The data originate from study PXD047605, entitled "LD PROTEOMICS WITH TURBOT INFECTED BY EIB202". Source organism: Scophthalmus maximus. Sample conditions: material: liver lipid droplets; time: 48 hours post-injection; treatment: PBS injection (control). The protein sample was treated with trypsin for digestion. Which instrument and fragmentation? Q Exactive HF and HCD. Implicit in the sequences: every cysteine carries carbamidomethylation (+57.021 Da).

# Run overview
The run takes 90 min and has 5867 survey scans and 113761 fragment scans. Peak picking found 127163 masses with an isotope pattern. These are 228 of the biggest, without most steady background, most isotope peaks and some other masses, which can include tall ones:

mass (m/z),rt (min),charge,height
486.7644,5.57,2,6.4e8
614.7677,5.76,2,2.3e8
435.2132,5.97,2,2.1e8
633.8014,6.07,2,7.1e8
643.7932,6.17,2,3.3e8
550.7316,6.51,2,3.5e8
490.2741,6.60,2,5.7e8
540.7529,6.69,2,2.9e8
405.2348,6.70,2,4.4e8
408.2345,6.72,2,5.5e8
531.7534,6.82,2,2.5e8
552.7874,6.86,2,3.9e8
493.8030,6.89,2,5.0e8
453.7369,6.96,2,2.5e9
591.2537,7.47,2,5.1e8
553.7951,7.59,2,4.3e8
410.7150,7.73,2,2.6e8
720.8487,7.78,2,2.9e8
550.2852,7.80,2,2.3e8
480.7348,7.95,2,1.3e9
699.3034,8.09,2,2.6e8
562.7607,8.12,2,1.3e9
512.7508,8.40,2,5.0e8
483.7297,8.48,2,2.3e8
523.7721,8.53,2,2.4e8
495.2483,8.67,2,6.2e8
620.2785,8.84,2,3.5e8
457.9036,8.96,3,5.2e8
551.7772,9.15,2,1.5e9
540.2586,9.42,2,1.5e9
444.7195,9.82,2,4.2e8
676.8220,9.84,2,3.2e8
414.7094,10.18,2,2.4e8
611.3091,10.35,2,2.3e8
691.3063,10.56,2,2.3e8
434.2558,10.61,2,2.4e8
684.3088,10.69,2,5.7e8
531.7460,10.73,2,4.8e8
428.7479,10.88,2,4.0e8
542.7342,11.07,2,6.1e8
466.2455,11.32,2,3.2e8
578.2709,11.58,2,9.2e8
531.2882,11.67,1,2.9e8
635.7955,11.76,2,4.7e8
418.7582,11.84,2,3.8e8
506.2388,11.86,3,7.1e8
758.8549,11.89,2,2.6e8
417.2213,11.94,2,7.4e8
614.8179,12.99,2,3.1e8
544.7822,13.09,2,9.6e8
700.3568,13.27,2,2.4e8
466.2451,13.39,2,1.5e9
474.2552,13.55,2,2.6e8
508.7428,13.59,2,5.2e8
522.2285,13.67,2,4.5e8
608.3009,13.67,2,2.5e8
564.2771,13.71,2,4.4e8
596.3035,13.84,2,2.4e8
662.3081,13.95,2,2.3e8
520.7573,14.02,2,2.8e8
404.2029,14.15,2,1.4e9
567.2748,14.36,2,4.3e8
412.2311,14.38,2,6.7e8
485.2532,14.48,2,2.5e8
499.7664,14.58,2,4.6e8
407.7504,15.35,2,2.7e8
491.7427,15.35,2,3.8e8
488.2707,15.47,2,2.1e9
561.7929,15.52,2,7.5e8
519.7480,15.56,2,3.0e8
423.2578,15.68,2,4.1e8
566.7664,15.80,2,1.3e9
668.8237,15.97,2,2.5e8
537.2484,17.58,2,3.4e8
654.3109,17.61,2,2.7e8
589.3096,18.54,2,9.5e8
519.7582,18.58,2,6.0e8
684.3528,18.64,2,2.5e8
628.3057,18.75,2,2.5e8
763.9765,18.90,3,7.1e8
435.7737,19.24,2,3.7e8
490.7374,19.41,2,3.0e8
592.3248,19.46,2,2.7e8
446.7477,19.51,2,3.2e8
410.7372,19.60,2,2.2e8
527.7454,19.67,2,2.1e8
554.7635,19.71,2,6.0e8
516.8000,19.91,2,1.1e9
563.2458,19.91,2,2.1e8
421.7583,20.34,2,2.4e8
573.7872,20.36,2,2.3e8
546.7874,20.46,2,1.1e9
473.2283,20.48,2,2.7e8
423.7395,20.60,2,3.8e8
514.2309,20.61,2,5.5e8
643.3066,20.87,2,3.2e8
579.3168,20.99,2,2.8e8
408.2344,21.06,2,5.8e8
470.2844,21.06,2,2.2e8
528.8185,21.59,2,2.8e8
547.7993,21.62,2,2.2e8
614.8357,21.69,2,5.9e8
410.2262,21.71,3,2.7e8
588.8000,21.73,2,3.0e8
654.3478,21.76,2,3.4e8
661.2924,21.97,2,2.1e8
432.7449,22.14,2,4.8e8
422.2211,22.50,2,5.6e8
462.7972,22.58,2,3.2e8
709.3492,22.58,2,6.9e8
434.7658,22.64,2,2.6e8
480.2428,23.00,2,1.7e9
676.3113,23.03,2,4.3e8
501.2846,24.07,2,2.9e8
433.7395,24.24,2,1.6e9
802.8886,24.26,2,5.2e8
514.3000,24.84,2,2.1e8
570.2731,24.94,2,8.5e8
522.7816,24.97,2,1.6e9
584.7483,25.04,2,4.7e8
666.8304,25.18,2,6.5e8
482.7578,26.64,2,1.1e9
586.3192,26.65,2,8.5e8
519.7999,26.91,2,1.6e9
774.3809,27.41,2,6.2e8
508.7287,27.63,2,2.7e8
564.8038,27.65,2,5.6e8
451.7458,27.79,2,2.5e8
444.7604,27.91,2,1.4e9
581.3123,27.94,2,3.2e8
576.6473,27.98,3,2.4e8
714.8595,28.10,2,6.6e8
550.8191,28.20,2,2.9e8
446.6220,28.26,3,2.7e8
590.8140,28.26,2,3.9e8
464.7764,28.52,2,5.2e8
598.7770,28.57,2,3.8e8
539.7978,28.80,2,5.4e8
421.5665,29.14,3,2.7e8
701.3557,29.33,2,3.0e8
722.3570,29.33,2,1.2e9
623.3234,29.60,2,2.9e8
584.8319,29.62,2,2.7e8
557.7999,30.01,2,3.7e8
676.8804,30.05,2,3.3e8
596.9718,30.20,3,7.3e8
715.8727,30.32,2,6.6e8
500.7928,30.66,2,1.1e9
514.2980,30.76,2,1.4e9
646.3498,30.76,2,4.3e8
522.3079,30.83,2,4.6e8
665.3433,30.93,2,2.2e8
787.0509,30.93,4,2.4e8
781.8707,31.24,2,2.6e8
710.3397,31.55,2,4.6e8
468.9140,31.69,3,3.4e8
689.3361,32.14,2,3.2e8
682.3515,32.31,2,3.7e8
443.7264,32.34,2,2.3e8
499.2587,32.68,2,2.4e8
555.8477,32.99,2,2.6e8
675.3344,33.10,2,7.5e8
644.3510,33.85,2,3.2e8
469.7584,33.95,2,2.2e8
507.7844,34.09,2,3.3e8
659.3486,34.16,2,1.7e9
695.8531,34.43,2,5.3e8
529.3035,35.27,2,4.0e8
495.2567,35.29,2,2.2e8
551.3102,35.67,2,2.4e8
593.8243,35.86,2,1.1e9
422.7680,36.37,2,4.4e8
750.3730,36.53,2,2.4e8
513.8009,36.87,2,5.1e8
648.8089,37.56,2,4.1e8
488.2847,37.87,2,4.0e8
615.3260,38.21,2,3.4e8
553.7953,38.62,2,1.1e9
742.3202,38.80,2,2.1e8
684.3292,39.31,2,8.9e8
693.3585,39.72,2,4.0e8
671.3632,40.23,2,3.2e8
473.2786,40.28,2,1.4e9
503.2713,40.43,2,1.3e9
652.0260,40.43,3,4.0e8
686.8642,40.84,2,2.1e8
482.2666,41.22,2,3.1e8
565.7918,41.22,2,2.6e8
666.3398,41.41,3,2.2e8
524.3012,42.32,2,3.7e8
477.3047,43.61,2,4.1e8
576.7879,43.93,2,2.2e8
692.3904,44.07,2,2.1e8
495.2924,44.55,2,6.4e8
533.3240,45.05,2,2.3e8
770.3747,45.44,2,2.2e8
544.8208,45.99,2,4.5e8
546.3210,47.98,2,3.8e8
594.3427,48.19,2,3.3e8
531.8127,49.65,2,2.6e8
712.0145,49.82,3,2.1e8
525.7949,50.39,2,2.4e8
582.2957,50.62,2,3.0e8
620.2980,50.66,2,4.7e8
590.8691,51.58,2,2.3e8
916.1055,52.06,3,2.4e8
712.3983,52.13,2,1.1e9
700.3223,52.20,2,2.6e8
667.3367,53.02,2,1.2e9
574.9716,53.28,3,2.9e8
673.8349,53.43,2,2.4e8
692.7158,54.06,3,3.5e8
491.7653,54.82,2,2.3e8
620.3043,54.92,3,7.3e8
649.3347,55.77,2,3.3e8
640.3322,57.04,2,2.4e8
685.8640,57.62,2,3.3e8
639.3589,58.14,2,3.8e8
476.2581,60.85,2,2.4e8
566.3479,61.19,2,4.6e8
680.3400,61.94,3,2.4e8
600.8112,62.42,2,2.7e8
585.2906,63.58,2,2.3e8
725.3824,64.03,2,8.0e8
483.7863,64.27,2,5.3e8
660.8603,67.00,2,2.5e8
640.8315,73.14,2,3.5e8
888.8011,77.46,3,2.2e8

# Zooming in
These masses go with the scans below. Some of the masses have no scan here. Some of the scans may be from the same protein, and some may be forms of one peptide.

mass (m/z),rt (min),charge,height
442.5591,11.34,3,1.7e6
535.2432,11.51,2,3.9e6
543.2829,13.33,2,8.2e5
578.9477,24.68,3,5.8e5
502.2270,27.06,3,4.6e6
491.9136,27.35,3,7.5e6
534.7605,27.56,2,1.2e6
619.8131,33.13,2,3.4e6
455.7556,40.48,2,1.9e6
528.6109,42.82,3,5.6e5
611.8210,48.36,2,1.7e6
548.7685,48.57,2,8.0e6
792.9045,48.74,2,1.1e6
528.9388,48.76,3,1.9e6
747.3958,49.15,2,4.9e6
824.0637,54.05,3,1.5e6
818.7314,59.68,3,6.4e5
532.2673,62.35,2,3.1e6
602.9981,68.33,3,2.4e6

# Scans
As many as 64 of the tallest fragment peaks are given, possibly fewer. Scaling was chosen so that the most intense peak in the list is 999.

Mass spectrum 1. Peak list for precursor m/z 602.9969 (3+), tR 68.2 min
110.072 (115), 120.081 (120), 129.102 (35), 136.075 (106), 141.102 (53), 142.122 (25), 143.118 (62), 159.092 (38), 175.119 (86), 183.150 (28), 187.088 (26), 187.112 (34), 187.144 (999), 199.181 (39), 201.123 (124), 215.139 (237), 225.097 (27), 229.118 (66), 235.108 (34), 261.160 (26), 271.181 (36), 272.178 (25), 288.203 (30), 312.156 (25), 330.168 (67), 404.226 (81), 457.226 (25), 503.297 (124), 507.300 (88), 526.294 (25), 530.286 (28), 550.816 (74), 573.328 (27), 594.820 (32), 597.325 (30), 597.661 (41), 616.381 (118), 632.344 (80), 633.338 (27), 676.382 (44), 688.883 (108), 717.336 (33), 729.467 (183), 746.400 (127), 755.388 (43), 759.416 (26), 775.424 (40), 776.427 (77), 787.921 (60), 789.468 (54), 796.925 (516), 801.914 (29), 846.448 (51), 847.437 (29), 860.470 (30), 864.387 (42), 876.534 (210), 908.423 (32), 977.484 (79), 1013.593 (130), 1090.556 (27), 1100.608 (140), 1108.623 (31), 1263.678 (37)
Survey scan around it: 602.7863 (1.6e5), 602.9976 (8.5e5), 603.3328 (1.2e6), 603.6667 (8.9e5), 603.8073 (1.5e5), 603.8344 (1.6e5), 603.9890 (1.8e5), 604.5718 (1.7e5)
Sequence: TLTDLYSHFLLVQTR
Posterior probability: 0.99
Source protein: NLR-C6 (A0A6B9VUH8)
Labelled peaks: 175.119 (y1); 404.226 (y3); 503.297 (y4); 616.381 (y5); 729.467 (y6); 876.534 (y7); 1013.593 (y8); 507.300 (y8^2+); 1100.608 (y9); 550.816 (y9^2+); 1263.678 (y10); 632.344 (y10^2+); 688.883 (y11^2+); 746.400 (y12^2+); 796.925 (y13^2+); 215.139 (b2); 787.921 (y13-H2O^2+); 526.294 (b5-H2O); 457.226 (b8-H2O^2+); 187.144 (a2); 597.325 (precursor-NH3^3+); 201.123 (int DL-CO); 225.097 (int SH); 229.118 (int DL); 261.160 (int FL); 312.156 (int LTD-H2O); 330.168 (int LTD); 110.072 (H immonium); 120.081 (F immonium); 136.075 (Y immonium); 597.661 (precursor-NH3^3+ isotope)

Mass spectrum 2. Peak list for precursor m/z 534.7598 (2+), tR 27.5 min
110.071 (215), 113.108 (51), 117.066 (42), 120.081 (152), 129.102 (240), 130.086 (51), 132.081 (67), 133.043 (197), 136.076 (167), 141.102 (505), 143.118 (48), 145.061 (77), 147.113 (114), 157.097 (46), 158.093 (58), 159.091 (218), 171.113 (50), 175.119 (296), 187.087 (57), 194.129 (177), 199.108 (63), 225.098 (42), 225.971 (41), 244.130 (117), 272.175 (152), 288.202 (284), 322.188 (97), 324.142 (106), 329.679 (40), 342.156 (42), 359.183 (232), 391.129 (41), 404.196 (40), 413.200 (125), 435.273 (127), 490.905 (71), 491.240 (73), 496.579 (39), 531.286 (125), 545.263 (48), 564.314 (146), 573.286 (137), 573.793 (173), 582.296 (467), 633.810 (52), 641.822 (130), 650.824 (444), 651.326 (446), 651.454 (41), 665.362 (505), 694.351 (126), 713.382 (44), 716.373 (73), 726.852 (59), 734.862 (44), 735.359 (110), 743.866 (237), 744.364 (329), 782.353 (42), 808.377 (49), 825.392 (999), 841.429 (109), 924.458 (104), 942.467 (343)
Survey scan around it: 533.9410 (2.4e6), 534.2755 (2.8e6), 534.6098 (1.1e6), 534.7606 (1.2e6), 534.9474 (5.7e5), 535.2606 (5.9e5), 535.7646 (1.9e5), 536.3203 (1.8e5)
Sequence: SGVCTEIFR
Posterior probability: 0.99
Source protein: NLR-C6 (A0A6B9VUH8)
Labelled peaks: 175.119 (y1); 322.188 (y2); 435.273 (y3); 564.314 (y4); 665.362 (y5); 825.392 (y6); 413.200 (y6^2+); 924.458 (y7); 491.240 (y8^2+); 145.061 (b2); 244.130 (b3); 158.093 (y1-NH3); 404.196 (y6-H2O^2+); 117.066 (a2); 391.129 (int CTE); 120.081 (F immonium); 133.043 (C(cam) immonium)

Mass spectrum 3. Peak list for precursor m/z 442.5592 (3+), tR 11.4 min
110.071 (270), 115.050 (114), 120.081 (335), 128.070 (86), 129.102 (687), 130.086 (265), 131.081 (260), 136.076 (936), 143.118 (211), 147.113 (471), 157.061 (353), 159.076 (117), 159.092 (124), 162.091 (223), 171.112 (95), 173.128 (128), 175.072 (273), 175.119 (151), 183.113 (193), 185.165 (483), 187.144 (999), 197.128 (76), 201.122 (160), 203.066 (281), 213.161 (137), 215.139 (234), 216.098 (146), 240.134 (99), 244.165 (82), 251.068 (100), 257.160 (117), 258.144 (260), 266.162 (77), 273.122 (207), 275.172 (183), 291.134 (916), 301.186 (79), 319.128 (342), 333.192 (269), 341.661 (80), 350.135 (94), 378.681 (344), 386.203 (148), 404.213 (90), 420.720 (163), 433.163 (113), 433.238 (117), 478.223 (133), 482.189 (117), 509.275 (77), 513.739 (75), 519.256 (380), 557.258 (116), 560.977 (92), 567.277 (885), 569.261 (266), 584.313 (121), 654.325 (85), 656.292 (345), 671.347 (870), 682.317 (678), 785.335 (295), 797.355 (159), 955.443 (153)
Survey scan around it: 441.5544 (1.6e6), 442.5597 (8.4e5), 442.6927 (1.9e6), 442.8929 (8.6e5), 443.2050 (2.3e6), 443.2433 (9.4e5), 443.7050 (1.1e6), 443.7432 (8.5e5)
Sequence: VLSAGLESPHCR
Posterior probability: 0.99
Source protein: NLR-C6 (A0A6B9VUH8)
Labelled peaks: 175.119 (y1); 569.261 (y4); 656.292 (y5); 785.335 (y6); 955.443 (y8); 478.223 (y8^2+); 513.739 (y9^2+); 557.258 (y10^2+); 213.161 (b2); 567.277 (b11-H2O^2+); 185.165 (a2); 216.098 (int SAG); 110.071 (H immonium)

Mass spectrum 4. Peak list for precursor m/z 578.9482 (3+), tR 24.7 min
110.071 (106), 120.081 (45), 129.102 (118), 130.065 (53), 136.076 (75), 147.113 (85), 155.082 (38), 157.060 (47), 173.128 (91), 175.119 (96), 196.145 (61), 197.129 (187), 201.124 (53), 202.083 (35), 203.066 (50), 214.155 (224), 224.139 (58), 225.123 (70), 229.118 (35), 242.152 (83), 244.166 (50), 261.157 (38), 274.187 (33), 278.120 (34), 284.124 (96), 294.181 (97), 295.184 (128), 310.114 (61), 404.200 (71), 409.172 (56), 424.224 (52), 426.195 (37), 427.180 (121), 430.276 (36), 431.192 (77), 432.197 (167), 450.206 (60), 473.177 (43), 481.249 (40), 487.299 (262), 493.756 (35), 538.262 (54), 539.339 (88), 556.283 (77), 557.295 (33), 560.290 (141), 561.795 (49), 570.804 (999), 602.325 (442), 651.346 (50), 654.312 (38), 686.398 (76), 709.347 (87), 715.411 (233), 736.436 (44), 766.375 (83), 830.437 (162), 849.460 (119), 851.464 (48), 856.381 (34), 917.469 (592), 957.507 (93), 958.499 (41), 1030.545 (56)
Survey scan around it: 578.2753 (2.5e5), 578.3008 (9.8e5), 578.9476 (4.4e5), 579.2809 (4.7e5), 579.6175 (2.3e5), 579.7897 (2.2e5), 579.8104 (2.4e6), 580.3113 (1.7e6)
Sequence: SNSSHLTELDLNYNK
Posterior probability: 0.90
Source protein: NLR-C6 (A0A6B9VUH8)
Labelled peaks: 147.113 (y1); 261.157 (y2); 424.224 (y3); 538.262 (y4); 651.346 (y5); 766.375 (y6); 202.083 (b2); 856.381 (b8); 129.102 (y1-H2O); 110.071 (H immonium); 136.076 (Y immonium)
Probable co-eluting peptide: QLSDLDGGVVR [z=2] - 175.119 (y1); 242.152 (b2); 274.187 (y2); 430.276 (y4); 487.299 (y5); 557.295 (b5); 602.325 (y6); 715.411 (y7); 830.437 (y8); 917.469 (y9)

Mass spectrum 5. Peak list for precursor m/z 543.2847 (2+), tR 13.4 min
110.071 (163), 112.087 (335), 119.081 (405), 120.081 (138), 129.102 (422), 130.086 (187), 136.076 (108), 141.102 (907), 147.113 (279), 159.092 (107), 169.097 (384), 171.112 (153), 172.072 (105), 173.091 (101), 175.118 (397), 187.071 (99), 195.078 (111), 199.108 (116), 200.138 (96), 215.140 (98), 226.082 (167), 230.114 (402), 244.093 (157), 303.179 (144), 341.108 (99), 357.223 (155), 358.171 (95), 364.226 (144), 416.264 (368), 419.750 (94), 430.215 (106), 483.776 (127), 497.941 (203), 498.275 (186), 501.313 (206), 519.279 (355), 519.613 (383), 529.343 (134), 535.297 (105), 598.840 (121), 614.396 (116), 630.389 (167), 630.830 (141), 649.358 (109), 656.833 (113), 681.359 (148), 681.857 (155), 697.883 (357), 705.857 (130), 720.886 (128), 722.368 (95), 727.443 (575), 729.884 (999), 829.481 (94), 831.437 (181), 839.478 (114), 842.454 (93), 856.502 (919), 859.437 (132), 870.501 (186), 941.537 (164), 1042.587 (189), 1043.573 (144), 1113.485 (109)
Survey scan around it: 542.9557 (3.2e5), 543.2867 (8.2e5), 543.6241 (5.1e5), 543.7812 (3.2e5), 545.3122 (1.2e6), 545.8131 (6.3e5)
Sequence: ENDPTIIQR
Posterior probability: 0.99
Source protein: NLR-C6 (A0A6B9VUH8)
Labelled peaks: 175.118 (y1); 303.179 (y2); 416.264 (y3); 529.343 (y4); 630.389 (y5); 727.443 (y6); 364.226 (y6^2+); 244.093 (b2); 226.082 (b2-H2O); 341.108 (b3-H2O); 112.087 (R-NH3 immonium)
Probable co-eluting peptide: TQQNINIVR [z=2] - 230.114 (b2); 358.171 (b3); 501.313 (y4); 614.396 (y5); 856.502 (y7)

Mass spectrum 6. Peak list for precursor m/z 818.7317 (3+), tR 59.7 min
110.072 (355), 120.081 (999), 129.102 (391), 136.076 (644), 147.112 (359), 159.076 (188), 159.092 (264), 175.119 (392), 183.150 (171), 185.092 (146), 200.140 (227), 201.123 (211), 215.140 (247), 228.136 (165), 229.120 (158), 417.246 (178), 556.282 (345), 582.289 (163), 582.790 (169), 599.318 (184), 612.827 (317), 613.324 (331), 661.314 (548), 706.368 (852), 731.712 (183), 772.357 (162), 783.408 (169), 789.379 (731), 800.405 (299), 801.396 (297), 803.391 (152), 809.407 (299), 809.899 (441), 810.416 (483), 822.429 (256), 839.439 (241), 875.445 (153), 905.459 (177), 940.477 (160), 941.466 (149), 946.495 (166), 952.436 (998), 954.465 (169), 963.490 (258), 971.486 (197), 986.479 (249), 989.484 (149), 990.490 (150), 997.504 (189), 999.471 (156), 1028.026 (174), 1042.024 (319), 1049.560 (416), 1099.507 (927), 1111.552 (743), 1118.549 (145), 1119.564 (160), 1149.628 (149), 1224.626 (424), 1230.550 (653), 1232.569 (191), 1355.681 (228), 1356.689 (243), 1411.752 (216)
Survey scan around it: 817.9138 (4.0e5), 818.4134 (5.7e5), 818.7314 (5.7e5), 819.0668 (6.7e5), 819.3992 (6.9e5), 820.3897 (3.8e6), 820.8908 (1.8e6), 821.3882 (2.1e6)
Sequence: LAFEHLQTGNIMFYQEDLER
Posterior probability: 0.99
Source protein: NLR-C6 (A0A6B9VUH8)
Labelled peaks: 175.119 (y1); 417.246 (y3); 661.314 (y5); 789.379 (y6); 952.436 (y7); 1099.507 (y8); 1230.550 (y9); 839.439 (b7); 940.477 (b8); 997.504 (b9); 1111.552 (b10); 556.282 (b10^2+); 1224.626 (b11); 612.827 (b11^2+); 1355.681 (b12); 772.357 (y6-NH3); 159.076 (int TG); 200.140 (int NI-CO); 201.123 (int DL-CO); 228.136 (int NI); 229.120 (int DL); 110.072 (H immonium); 120.081 (F immonium); 136.076 (Y immonium); 613.324 (b11^2+ isotope); 1356.689 (b12 isotope)

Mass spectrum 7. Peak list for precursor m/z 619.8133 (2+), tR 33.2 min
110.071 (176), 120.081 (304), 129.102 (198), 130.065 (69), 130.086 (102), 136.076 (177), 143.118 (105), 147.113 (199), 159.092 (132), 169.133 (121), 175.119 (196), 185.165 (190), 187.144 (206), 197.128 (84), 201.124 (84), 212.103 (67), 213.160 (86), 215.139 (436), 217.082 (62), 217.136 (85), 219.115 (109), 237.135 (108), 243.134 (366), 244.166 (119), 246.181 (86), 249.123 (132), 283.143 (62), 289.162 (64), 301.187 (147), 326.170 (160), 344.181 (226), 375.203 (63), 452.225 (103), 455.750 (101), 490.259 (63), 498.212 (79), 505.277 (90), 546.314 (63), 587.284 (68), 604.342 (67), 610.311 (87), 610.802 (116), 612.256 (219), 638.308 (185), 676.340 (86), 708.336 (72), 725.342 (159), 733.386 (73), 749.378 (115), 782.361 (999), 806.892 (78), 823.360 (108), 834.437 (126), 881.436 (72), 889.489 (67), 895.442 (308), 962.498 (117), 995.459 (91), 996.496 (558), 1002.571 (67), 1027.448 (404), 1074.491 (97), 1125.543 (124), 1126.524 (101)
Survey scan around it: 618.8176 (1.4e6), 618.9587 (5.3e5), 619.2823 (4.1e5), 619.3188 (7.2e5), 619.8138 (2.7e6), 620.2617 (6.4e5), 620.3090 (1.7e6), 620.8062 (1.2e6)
Sequence: LETLGLNYCR
Posterior probability: 0.99
Source protein: NLR-C6 (A0A6B9VUH8)
Labelled peaks: 175.119 (y1); 498.212 (y3); 612.256 (y4); 725.342 (y5); 782.361 (y6); 895.442 (y7); 996.496 (y8); 1125.543 (y9); 243.134 (b2); 344.181 (b3); 326.170 (b3-H2O); 215.139 (a2); 610.802 (precursor-H2O^2+); 136.076 (Y immonium)
Probable co-eluting peptide: EFGATEFVNPK [z=2] - 147.113 (y1); 244.166 (y2); 604.342 (y5); 733.386 (y6); 834.437 (y7); 962.498 (y9)

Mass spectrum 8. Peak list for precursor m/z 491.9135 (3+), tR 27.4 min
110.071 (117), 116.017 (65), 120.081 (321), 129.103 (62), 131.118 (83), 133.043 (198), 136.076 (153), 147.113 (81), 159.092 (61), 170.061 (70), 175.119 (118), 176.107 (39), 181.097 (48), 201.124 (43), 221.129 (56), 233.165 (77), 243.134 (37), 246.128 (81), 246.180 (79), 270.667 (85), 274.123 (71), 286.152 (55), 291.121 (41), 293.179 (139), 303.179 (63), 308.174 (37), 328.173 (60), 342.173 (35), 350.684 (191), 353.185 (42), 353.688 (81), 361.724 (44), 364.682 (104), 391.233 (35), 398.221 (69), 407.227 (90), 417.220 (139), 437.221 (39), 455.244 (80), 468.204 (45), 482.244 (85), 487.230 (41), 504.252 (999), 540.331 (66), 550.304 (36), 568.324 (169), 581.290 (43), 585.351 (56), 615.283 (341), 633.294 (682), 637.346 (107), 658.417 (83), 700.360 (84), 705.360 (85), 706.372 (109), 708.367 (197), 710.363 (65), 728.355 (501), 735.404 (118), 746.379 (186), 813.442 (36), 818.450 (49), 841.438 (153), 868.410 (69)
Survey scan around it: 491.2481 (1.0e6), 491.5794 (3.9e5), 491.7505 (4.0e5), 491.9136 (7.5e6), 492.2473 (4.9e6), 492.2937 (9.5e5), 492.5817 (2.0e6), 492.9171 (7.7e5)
Sequence: FLHGLCLESNQR
Posterior probability: 0.99
Source protein: NLR-C6 (A0A6B9VUH8)
Labelled peaks: 175.119 (y1); 303.179 (y2); 417.220 (y3); 504.252 (y4); 633.294 (y5); 746.379 (y6); 398.221 (b3); 455.244 (b4); 568.324 (b5); 728.355 (b6); 364.682 (b6^2+); 841.438 (b7); 286.152 (y2-NH3); 487.230 (y4-NH3); 615.283 (y5-H2O); 233.165 (a2); 540.331 (a5); 700.360 (a6); 813.442 (a7); 243.134 (int LE); 246.128 (int LC-CO); 274.123 (int LC); 308.174 (int LHG); 468.204 (int HGLC); 110.071 (H immonium); 120.081 (F immonium); 133.043 (C(cam) immonium)

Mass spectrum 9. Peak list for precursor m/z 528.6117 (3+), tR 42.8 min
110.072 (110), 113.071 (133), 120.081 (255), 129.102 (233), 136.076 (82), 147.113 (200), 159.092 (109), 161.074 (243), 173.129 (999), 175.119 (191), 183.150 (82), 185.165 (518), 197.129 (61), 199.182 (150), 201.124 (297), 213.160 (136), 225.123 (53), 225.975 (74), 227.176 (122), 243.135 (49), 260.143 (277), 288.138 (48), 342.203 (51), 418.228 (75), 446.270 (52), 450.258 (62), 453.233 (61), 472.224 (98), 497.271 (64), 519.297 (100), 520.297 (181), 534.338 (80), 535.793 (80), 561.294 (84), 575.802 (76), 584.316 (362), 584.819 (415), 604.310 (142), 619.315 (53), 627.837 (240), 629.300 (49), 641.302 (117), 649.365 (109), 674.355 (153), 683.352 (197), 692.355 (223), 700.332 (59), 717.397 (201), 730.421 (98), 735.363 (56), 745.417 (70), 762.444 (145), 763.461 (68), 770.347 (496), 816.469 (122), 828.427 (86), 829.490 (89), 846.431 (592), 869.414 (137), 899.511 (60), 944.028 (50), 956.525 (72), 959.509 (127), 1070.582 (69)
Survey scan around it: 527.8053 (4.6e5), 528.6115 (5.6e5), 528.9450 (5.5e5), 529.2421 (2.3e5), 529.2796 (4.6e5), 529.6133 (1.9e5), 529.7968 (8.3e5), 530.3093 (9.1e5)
Sequence: SLESPNGHLDLFVR
Posterior probability: 0.99
Source protein: NLR-C6 (A0A6B9VUH8)
Labelled peaks: 175.119 (y1); 534.338 (y4); 649.365 (y5); 762.444 (y6); 899.511 (y7); 450.258 (y7^2+); 956.525 (y8); 1070.582 (y9); 535.793 (y9^2+); 584.316 (y10^2+); 627.837 (y11^2+); 692.355 (y12^2+); 201.124 (b2); 745.417 (y6-NH3); 575.802 (y10-NH3^2+); 619.315 (y11-NH3^2+); 683.352 (y12-H2O^2+); 173.129 (a2); 342.203 (int LDL); 110.072 (H immonium); 120.081 (F immonium); 584.819 (y10^2+ isotope)

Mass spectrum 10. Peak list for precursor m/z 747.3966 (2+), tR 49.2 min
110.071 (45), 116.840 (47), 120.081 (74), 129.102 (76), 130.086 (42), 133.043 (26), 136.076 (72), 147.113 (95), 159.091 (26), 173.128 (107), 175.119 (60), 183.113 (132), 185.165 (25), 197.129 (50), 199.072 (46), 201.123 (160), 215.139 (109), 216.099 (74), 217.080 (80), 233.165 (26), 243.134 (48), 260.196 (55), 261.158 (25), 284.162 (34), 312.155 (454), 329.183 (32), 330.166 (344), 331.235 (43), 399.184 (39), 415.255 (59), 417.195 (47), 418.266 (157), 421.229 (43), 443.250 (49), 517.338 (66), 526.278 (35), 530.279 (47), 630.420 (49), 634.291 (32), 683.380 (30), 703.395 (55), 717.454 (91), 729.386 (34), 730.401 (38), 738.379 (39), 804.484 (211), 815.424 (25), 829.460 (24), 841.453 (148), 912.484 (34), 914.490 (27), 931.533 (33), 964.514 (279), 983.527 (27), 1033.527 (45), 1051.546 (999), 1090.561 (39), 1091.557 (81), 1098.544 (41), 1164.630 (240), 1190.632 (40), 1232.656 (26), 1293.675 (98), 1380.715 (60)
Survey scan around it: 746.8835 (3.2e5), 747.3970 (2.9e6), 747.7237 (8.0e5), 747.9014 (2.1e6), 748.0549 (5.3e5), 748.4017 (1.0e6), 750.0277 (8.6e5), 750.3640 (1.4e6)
Sequence: LSEISCSSLVSALK
Posterior probability: 0.99
Source protein: NLR-C6 (A0A6B9VUH8)
Labelled peaks: 147.113 (y1); 260.196 (y2); 331.235 (y3); 418.266 (y4); 517.338 (y5); 630.420 (y6); 717.454 (y7); 804.484 (y8); 964.514 (y9); 1051.546 (y10); 526.278 (y10^2+); 1164.630 (y11); 1293.675 (y12); 1380.715 (y13); 201.123 (b2); 330.166 (b3); 443.250 (b4); 530.279 (b5); 129.102 (y1-H2O); 130.086 (y1-NH3); 1033.527 (y10-H2O); 183.113 (b2-H2O); 312.155 (b3-H2O); 173.128 (a2); 415.255 (a4); 199.072 (int SE-H2O); 215.139 (int EI-CO); 217.080 (int SE); 243.134 (int EI); 417.195 (int SEIS); 133.043 (C(cam) immonium)
Probable co-eluting peptide: SQLTGTINVEVDAAPQQNLNK [z=3] - 216.099 (b2); 261.158 (y2); 329.183 (b3); 815.424 (b8); 841.453 (y7); 912.484 (y8); 914.490 (b9); 983.527 (y9)

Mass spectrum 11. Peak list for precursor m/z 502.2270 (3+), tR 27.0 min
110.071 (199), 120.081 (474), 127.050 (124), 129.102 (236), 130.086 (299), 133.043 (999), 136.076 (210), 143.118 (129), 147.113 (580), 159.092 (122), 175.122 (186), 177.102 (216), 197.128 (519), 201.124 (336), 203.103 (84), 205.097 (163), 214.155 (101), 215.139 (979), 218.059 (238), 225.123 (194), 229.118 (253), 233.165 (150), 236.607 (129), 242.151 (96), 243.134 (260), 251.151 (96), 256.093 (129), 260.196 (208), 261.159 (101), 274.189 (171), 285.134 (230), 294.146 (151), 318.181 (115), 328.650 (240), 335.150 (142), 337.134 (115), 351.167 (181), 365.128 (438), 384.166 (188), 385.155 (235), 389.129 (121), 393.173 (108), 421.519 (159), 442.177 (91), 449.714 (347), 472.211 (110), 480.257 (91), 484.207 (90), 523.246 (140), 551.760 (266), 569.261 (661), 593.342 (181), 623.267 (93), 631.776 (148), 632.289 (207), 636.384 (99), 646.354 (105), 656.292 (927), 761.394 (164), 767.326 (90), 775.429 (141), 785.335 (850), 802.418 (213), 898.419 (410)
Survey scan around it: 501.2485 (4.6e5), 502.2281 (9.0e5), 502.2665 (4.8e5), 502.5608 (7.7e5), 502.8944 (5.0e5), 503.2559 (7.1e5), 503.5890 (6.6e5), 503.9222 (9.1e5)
Sequence: ELCGFLESPHCR
Posterior probability: 0.99
Source protein: NLR-C6 (A0A6B9VUH8)
Labelled peaks: 175.122 (y1); 335.150 (y2); 472.211 (y3); 236.607 (y3^2+); 569.261 (y4); 285.134 (y4^2+); 656.292 (y5); 328.650 (y5^2+); 785.335 (y6); 393.173 (y6^2+); 898.419 (y7); 449.714 (y7^2+); 523.246 (y8^2+); 551.760 (y9^2+); 631.776 (y10^2+); 421.519 (y10^3+); 243.134 (b2); 767.326 (y6-H2O); 384.166 (y6-H2O^2+); 623.267 (y10-NH3^2+); 225.123 (b2-H2O); 385.155 (b3-H2O); 442.177 (b4-H2O); 215.139 (a2); 177.102 (int GF-CO); 205.097 (int GF); 218.059 (int CG); 233.165 (int FL-CO); 261.159 (int FL); 318.181 (int GFL); 365.128 (int CGF); 110.071 (H immonium); 120.081 (F immonium); 133.043 (C(cam) immonium)

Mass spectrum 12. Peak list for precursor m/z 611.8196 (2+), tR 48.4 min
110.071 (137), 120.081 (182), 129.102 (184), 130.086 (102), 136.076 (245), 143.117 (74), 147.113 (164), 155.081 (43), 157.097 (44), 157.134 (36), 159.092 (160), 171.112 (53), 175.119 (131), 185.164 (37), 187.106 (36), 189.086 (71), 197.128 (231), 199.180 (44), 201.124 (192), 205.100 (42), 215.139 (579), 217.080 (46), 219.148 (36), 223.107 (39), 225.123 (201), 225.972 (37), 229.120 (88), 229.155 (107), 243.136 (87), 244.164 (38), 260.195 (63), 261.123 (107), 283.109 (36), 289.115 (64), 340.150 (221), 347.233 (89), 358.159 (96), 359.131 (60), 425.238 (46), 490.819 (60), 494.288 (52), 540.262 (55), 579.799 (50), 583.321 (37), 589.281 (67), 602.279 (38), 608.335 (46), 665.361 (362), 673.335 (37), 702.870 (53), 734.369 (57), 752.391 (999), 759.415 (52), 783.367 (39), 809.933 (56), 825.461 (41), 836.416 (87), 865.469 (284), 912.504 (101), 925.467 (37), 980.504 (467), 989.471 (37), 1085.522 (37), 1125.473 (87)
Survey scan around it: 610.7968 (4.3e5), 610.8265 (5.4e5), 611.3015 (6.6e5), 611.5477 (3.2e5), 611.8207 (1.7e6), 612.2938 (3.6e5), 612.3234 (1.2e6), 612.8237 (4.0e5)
Sequence: ELDLSGNFSLK
Posterior probability: 0.99
Source protein: NLR-C6 (A0A6B9VUH8)
Labelled peaks: 147.113 (y1); 260.195 (y2); 347.233 (y3); 494.288 (y4); 608.335 (y5); 665.361 (y6); 752.391 (y7); 865.469 (y8); 980.504 (y9); 243.136 (b2); 358.159 (b3); 129.102 (y1-H2O); 130.086 (y1-NH3); 734.369 (y7-H2O); 225.123 (b2-H2O); 340.150 (b3-H2O); 540.262 (b5-H2O); 215.139 (a2); 201.124 (int LS); 120.081 (F immonium)

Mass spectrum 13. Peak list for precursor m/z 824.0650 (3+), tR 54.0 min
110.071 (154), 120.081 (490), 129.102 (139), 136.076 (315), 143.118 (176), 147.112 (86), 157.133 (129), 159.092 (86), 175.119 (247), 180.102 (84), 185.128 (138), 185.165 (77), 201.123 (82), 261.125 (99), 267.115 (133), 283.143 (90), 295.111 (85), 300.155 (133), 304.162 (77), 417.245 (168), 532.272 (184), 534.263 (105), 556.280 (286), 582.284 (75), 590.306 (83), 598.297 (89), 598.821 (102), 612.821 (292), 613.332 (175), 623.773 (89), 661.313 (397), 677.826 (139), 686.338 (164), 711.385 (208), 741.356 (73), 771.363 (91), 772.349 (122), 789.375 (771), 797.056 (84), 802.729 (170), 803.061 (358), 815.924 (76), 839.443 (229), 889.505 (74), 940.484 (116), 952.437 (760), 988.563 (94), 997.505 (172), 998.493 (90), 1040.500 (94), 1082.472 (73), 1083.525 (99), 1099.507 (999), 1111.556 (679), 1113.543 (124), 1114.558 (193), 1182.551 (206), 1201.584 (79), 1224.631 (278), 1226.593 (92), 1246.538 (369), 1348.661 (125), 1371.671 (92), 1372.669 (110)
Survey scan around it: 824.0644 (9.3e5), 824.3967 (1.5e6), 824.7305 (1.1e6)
Against scan 6, this peptide measures about 16.00 Da heavier. The peaks in common include scan 6's b11, b11^2+, y1, y3, y5, y6, y7 and y8. Shifted by that mass: that scan's b12 to 1371.671, y9 to 1246.538.
Sequence: LAFEHLQTGNIM(ox)FYQEDLER
Posterior probability: 0.99
Source protein: NLR-C6 (A0A6B9VUH8)
Labelled peaks: 175.119 (y1); 304.162 (y2); 417.245 (y3); 532.272 (y4); 661.313 (y5); 789.375 (y6); 952.437 (y7); 1099.507 (y8); 1246.538 (y9); 623.773 (y9^2+); 185.128 (b2); 598.297 (b5); 711.385 (b6); 839.443 (b7); 940.484 (b8); 997.505 (b9); 1111.556 (b10); 556.280 (b10^2+); 1224.631 (b11); 612.821 (b11^2+); 1371.671 (b12); 686.338 (b12^2+); 771.363 (y6-H2O); 772.349 (y6-NH3); 1082.472 (y8-NH3); 677.826 (b12-NH3^2+); 157.133 (a2); 802.729 (precursor-CH4SO^3+); 261.125 (int IM(ox)); 267.115 (int M(ox)F-CO); 295.111 (int M(ox)F); 110.071 (H immonium); 120.081 (F immonium); 136.076 (Y immonium); 803.061 (precursor-CH4SO^3+ isotope); 1372.669 (b12 isotope)

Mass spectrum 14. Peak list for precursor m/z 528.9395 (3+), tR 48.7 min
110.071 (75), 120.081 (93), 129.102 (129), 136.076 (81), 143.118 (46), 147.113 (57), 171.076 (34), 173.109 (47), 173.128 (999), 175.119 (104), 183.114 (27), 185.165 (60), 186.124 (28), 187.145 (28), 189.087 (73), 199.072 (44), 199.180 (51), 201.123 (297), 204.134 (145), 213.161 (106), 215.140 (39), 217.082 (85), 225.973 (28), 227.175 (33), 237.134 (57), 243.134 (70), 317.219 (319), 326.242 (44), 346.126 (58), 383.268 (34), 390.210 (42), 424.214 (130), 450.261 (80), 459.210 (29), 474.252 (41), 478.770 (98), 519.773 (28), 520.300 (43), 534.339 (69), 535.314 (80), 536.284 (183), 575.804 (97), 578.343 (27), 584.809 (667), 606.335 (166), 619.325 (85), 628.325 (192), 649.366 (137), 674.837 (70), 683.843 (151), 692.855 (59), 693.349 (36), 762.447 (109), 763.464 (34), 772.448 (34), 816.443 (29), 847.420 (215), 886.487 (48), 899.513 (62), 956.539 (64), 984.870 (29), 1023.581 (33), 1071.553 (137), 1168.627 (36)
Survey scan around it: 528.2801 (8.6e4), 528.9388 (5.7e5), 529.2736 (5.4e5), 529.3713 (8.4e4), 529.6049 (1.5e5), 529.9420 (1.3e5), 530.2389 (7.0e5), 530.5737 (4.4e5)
Against scan 9, this peptide measures about 0.98 Da heavier. The peaks in common include scan 9's b2, y1, y4, y5, y6, y7, y7^2+ and y8. Moved by the same mass, divided by the ion's charge: scan 9's y9 to 1071.553, y9^2+ to 536.284, y10^2+ to 584.809, y11^2+ to 628.325, y12^2+ to 692.855.
Sequence: SLESPN(deam)GHLDLFVR
Posterior probability: 0.99
Source protein: NLR-C6 (A0A6B9VUH8)
Labelled peaks: 175.119 (y1); 534.339 (y4); 649.366 (y5); 762.447 (y6); 899.513 (y7); 450.261 (y7^2+); 956.539 (y8); 478.770 (y8^2+); 1071.553 (y9); 536.284 (y9^2+); 1168.627 (y10); 584.809 (y10^2+); 628.325 (y11^2+); 692.855 (y12^2+); 201.123 (b2); 575.804 (y10-H2O^2+); 619.325 (y11-H2O^2+); 683.843 (y12-H2O^2+); 183.114 (b2-H2O); 173.128 (a2); 189.087 (int ES-CO); 199.072 (int ES-H2O); 215.140 (int LE-CO); 217.082 (int ES); 243.134 (int LE); 110.071 (H immonium); 120.081 (F immonium)

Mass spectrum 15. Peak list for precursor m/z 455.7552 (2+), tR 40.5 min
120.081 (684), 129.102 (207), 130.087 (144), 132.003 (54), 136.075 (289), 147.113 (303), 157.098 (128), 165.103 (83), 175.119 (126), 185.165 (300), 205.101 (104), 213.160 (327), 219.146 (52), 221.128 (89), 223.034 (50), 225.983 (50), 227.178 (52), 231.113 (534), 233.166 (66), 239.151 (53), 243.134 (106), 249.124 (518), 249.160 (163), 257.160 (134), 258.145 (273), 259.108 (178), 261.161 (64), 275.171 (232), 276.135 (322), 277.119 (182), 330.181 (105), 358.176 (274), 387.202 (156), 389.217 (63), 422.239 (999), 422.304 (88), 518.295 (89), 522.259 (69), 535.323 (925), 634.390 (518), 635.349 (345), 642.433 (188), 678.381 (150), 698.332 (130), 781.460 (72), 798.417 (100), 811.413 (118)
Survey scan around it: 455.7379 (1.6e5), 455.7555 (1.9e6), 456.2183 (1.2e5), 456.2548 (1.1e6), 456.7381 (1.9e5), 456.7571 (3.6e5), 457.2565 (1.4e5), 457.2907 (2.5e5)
Sequence: EFVIFQK
Posterior probability: 0.99
Source protein: NLR-C6 (A0A6B9VUH8)
Labelled peaks: 147.113 (y1); 275.171 (y2); 422.239 (y3); 535.323 (y4); 634.390 (y5); 781.460 (y6); 277.119 (b2); 129.102 (y1-H2O); 130.087 (y1-NH3); 257.160 (y2-H2O); 258.145 (y2-NH3); 518.295 (y4-NH3); 259.108 (b2-H2O); 358.176 (b3-H2O); 249.124 (a2); 185.165 (int VI-CO); 213.160 (int VI); 233.166 (int IF-CO); 261.161 (int IF); 276.135 (int FQ); 389.217 (int IFQ); 120.081 (F immonium)

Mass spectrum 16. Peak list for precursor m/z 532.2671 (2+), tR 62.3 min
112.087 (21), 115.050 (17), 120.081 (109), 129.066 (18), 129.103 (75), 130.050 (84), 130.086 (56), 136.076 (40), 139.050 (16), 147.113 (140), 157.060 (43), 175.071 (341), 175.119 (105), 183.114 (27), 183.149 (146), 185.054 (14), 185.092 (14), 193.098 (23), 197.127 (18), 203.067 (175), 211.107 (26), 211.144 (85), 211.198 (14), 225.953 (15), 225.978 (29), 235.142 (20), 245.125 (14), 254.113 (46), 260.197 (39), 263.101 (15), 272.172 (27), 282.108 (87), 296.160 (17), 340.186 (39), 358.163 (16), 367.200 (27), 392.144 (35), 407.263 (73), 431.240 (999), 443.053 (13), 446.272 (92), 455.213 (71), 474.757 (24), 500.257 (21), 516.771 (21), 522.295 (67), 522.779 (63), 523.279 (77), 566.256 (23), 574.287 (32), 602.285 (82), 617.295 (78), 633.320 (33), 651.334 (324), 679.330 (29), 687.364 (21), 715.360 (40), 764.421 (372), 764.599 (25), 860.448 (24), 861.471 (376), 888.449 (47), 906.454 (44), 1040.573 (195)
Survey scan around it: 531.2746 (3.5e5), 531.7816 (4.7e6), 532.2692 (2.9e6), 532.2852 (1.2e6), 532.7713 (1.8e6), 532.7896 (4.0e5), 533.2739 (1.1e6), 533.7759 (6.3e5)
Sequence: DSPLEDFLK
Posterior probability: 0.99
Source protein: NLR-C6 (A0A6B9VUH8)
Labelled peaks: 147.113 (y1); 260.197 (y2); 407.263 (y3); 522.295 (y4); 651.334 (y5); 764.421 (y6); 861.471 (y7); 431.240 (y7^2+); 474.757 (y8^2+); 203.067 (b2); 129.103 (y1-H2O); 130.086 (y1-NH3); 633.320 (y5-H2O); 185.054 (b2-H2O); 282.108 (b3-H2O); 175.071 (a2); 183.149 (int PL-CO); 185.092 (int SP); 211.144 (int PL); 263.101 (int DF); 340.186 (int PLE); 358.163 (int LED); 392.144 (int EDF); 455.213 (int PLED); 602.285 (int PLEDF); 120.081 (F immonium)

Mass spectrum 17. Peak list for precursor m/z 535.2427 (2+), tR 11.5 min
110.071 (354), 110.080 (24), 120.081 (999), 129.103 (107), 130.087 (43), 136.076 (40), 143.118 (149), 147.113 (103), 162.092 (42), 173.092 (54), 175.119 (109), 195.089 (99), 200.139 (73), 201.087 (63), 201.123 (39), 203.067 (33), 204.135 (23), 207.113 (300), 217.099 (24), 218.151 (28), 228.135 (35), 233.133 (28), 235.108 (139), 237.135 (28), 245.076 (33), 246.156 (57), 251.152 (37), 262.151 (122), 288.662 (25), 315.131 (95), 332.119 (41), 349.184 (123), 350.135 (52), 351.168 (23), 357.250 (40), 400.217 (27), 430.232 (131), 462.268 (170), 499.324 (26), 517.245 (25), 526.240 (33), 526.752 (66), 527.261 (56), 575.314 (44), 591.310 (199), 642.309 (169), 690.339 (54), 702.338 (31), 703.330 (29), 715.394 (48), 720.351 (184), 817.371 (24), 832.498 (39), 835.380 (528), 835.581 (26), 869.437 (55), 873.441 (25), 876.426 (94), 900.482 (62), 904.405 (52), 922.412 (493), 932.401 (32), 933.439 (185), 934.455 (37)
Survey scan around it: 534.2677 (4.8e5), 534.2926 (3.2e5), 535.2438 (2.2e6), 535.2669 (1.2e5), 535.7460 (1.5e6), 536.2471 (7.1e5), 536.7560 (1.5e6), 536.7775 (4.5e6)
Sequence: FSDEELSSR
Posterior probability: 0.99
Source protein: NLR-C6 (A0A6B9VUH8)
Labelled peaks: 175.119 (y1); 262.151 (y2); 349.184 (y3); 462.268 (y4); 591.310 (y5); 720.351 (y6); 835.380 (y7); 922.412 (y8); 235.108 (b2); 350.135 (b3); 702.338 (y6-H2O); 703.330 (y6-NH3); 817.371 (y7-H2O); 904.405 (y8-H2O); 217.099 (b2-H2O); 207.113 (a2); 526.240 (precursor-H2O^2+); 201.123 (int LS); 203.067 (int SD); 245.076 (int DE); 120.081 (F immonium)
Probable co-eluting peptide: HGWDVTEAR [z=2] - 195.089 (b2); 246.156 (y2); 575.314 (y5); 690.339 (y6); 876.426 (y7); 933.439 (y8)

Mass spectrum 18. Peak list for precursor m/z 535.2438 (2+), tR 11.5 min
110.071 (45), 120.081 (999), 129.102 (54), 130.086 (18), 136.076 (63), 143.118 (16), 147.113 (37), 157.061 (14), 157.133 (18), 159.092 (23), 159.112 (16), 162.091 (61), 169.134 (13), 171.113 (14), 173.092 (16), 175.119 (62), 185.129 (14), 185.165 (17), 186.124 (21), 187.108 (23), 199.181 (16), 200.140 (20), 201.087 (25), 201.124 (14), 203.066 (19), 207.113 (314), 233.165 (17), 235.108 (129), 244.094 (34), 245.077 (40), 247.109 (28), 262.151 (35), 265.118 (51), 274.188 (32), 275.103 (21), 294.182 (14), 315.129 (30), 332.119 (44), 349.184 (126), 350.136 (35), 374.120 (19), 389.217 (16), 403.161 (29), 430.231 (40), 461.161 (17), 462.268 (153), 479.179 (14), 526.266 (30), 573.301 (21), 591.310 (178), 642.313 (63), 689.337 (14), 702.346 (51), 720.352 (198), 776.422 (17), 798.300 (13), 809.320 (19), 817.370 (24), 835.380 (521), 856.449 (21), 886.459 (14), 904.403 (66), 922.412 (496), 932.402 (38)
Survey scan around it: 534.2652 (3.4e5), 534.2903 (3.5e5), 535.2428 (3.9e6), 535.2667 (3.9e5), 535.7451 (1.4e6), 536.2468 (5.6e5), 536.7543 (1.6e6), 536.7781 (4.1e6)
Same precursor as scan 17 and at about the same time. Shared peaks include that scan's y1, y2, y3, y4, y5, y6, y7 and y8.
Sequence: FSDEELSSR
Posterior probability: 0.99
Source protein: NLR-C6 (A0A6B9VUH8)
Labelled peaks: 175.119 (y1); 262.151 (y2); 349.184 (y3); 462.268 (y4); 591.310 (y5); 720.352 (y6); 835.380 (y7); 922.412 (y8); 235.108 (b2); 350.136 (b3); 479.179 (b4); 573.301 (y5-H2O); 702.346 (y6-H2O); 817.370 (y7-H2O); 904.403 (y8-H2O); 207.113 (a2); 201.124 (int LS); 203.066 (int SD); 245.077 (int DE); 374.120 (int DEE); 120.081 (F immonium)

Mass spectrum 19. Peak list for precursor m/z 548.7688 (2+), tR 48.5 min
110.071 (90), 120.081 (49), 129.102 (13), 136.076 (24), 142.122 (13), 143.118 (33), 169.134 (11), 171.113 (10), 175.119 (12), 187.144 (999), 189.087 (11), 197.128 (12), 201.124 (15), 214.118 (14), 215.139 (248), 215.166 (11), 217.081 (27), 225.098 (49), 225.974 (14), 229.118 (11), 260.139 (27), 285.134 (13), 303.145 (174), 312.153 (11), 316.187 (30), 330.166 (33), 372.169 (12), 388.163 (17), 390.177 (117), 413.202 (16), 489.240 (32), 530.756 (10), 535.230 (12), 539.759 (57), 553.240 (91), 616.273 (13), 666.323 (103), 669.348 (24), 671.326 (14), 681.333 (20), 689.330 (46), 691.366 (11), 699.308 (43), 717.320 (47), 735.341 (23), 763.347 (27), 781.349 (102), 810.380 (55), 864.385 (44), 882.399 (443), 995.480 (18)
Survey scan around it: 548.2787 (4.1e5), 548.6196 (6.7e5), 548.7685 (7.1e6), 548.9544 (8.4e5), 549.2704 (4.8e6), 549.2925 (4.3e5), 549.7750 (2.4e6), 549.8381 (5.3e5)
Relative to scan 1, this peptide measures about 710.45 Da lighter. Recurring here: scan 1's b2. Moved by the same mass: that scan's y8 to 303.145 (y2 here), y10 to 553.240 (y4 here).
Sequence: TLTDLYSHF
Posterior probability: 0.99
Source protein: NLR-C6 (A0A6B9VUH8)
Labelled peaks: 303.145 (y2); 390.177 (y3); 553.240 (y4); 666.323 (y5); 781.349 (y6); 882.399 (y7); 995.480 (y8); 215.139 (b2); 316.187 (b3); 285.134 (y2-H2O); 372.169 (y3-H2O); 535.230 (y4-H2O); 763.347 (y6-H2O); 864.385 (y7-H2O); 489.240 (y8-H2O^2+); 197.128 (b2-H2O); 413.202 (b4-H2O); 187.144 (a2); 539.759 (precursor-H2O^2+); 189.087 (int TD-CO); 201.124 (int DL-CO); 217.081 (int TD); 225.098 (int SH); 229.118 (int DL); 312.153 (int LTD-H2O); 330.166 (int LTD); 388.163 (int YSH); 110.071 (H immonium); 120.081 (F immonium); 136.076 (Y immonium)

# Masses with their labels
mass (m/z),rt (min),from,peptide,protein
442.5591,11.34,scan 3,VLSAGLESPHCR,NLR-C6 (A0A6B9VUH8)
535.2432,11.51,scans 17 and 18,FSDEELSSR,NLR-C6 (A0A6B9VUH8)
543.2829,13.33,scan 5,ENDPTIIQR,NLR-C6 (A0A6B9VUH8)
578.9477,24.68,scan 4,SNSSHLTELDLNYNK,NLR-C6 (A0A6B9VUH8)
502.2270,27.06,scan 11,ELCGFLESPHCR,NLR-C6 (A0A6B9VUH8)
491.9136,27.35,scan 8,FLHGLCLESNQR,NLR-C6 (A0A6B9VUH8)
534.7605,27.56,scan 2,SGVCTEIFR,NLR-C6 (A0A6B9VUH8)
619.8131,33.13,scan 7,LETLGLNYCR,NLR-C6 (A0A6B9VUH8)
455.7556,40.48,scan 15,EFVIFQK,NLR-C6 (A0A6B9VUH8)
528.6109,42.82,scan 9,SLESPNGHLDLFVR,NLR-C6 (A0A6B9VUH8)
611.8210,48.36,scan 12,ELDLSGNFSLK,NLR-C6 (A0A6B9VUH8)
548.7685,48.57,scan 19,TLTDLYSHF,NLR-C6 (A0A6B9VUH8)
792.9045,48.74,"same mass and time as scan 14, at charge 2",SLESPN(deam)GHLDLFVR,NLR-C6 (A0A6B9VUH8)
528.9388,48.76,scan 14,SLESPN(deam)GHLDLFVR,NLR-C6 (A0A6B9VUH8)
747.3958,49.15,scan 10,LSEISCSSLVSALK,NLR-C6 (A0A6B9VUH8)
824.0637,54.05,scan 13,LAFEHLQTGNIM(ox)FYQEDLER,NLR-C6 (A0A6B9VUH8)
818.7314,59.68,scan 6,LAFEHLQTGNIMFYQEDLER,NLR-C6 (A0A6B9VUH8)
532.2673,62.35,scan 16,DSPLEDFLK,NLR-C6 (A0A6B9VUH8)
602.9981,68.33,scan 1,TLTDLYSHFLLVQTR,NLR-C6 (A0A6B9VUH8)

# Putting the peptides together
- Scans 1, 2, 3, 4, 5, 6, 7, 8, 9, 10, 11, 12, 13, 14, 15, 16, 17, 18 and 19: 16 peptides of NLR-C6 (A0A6B9VUH8). These scans cover residues 420-428, 471-485, 516-535, 547-555, 557-563, 607-615, 621-646, 656-664, 790-800, 806-817, 828-841, 864-875, 1050-1059 and 1074-1088 of its 1164 residues.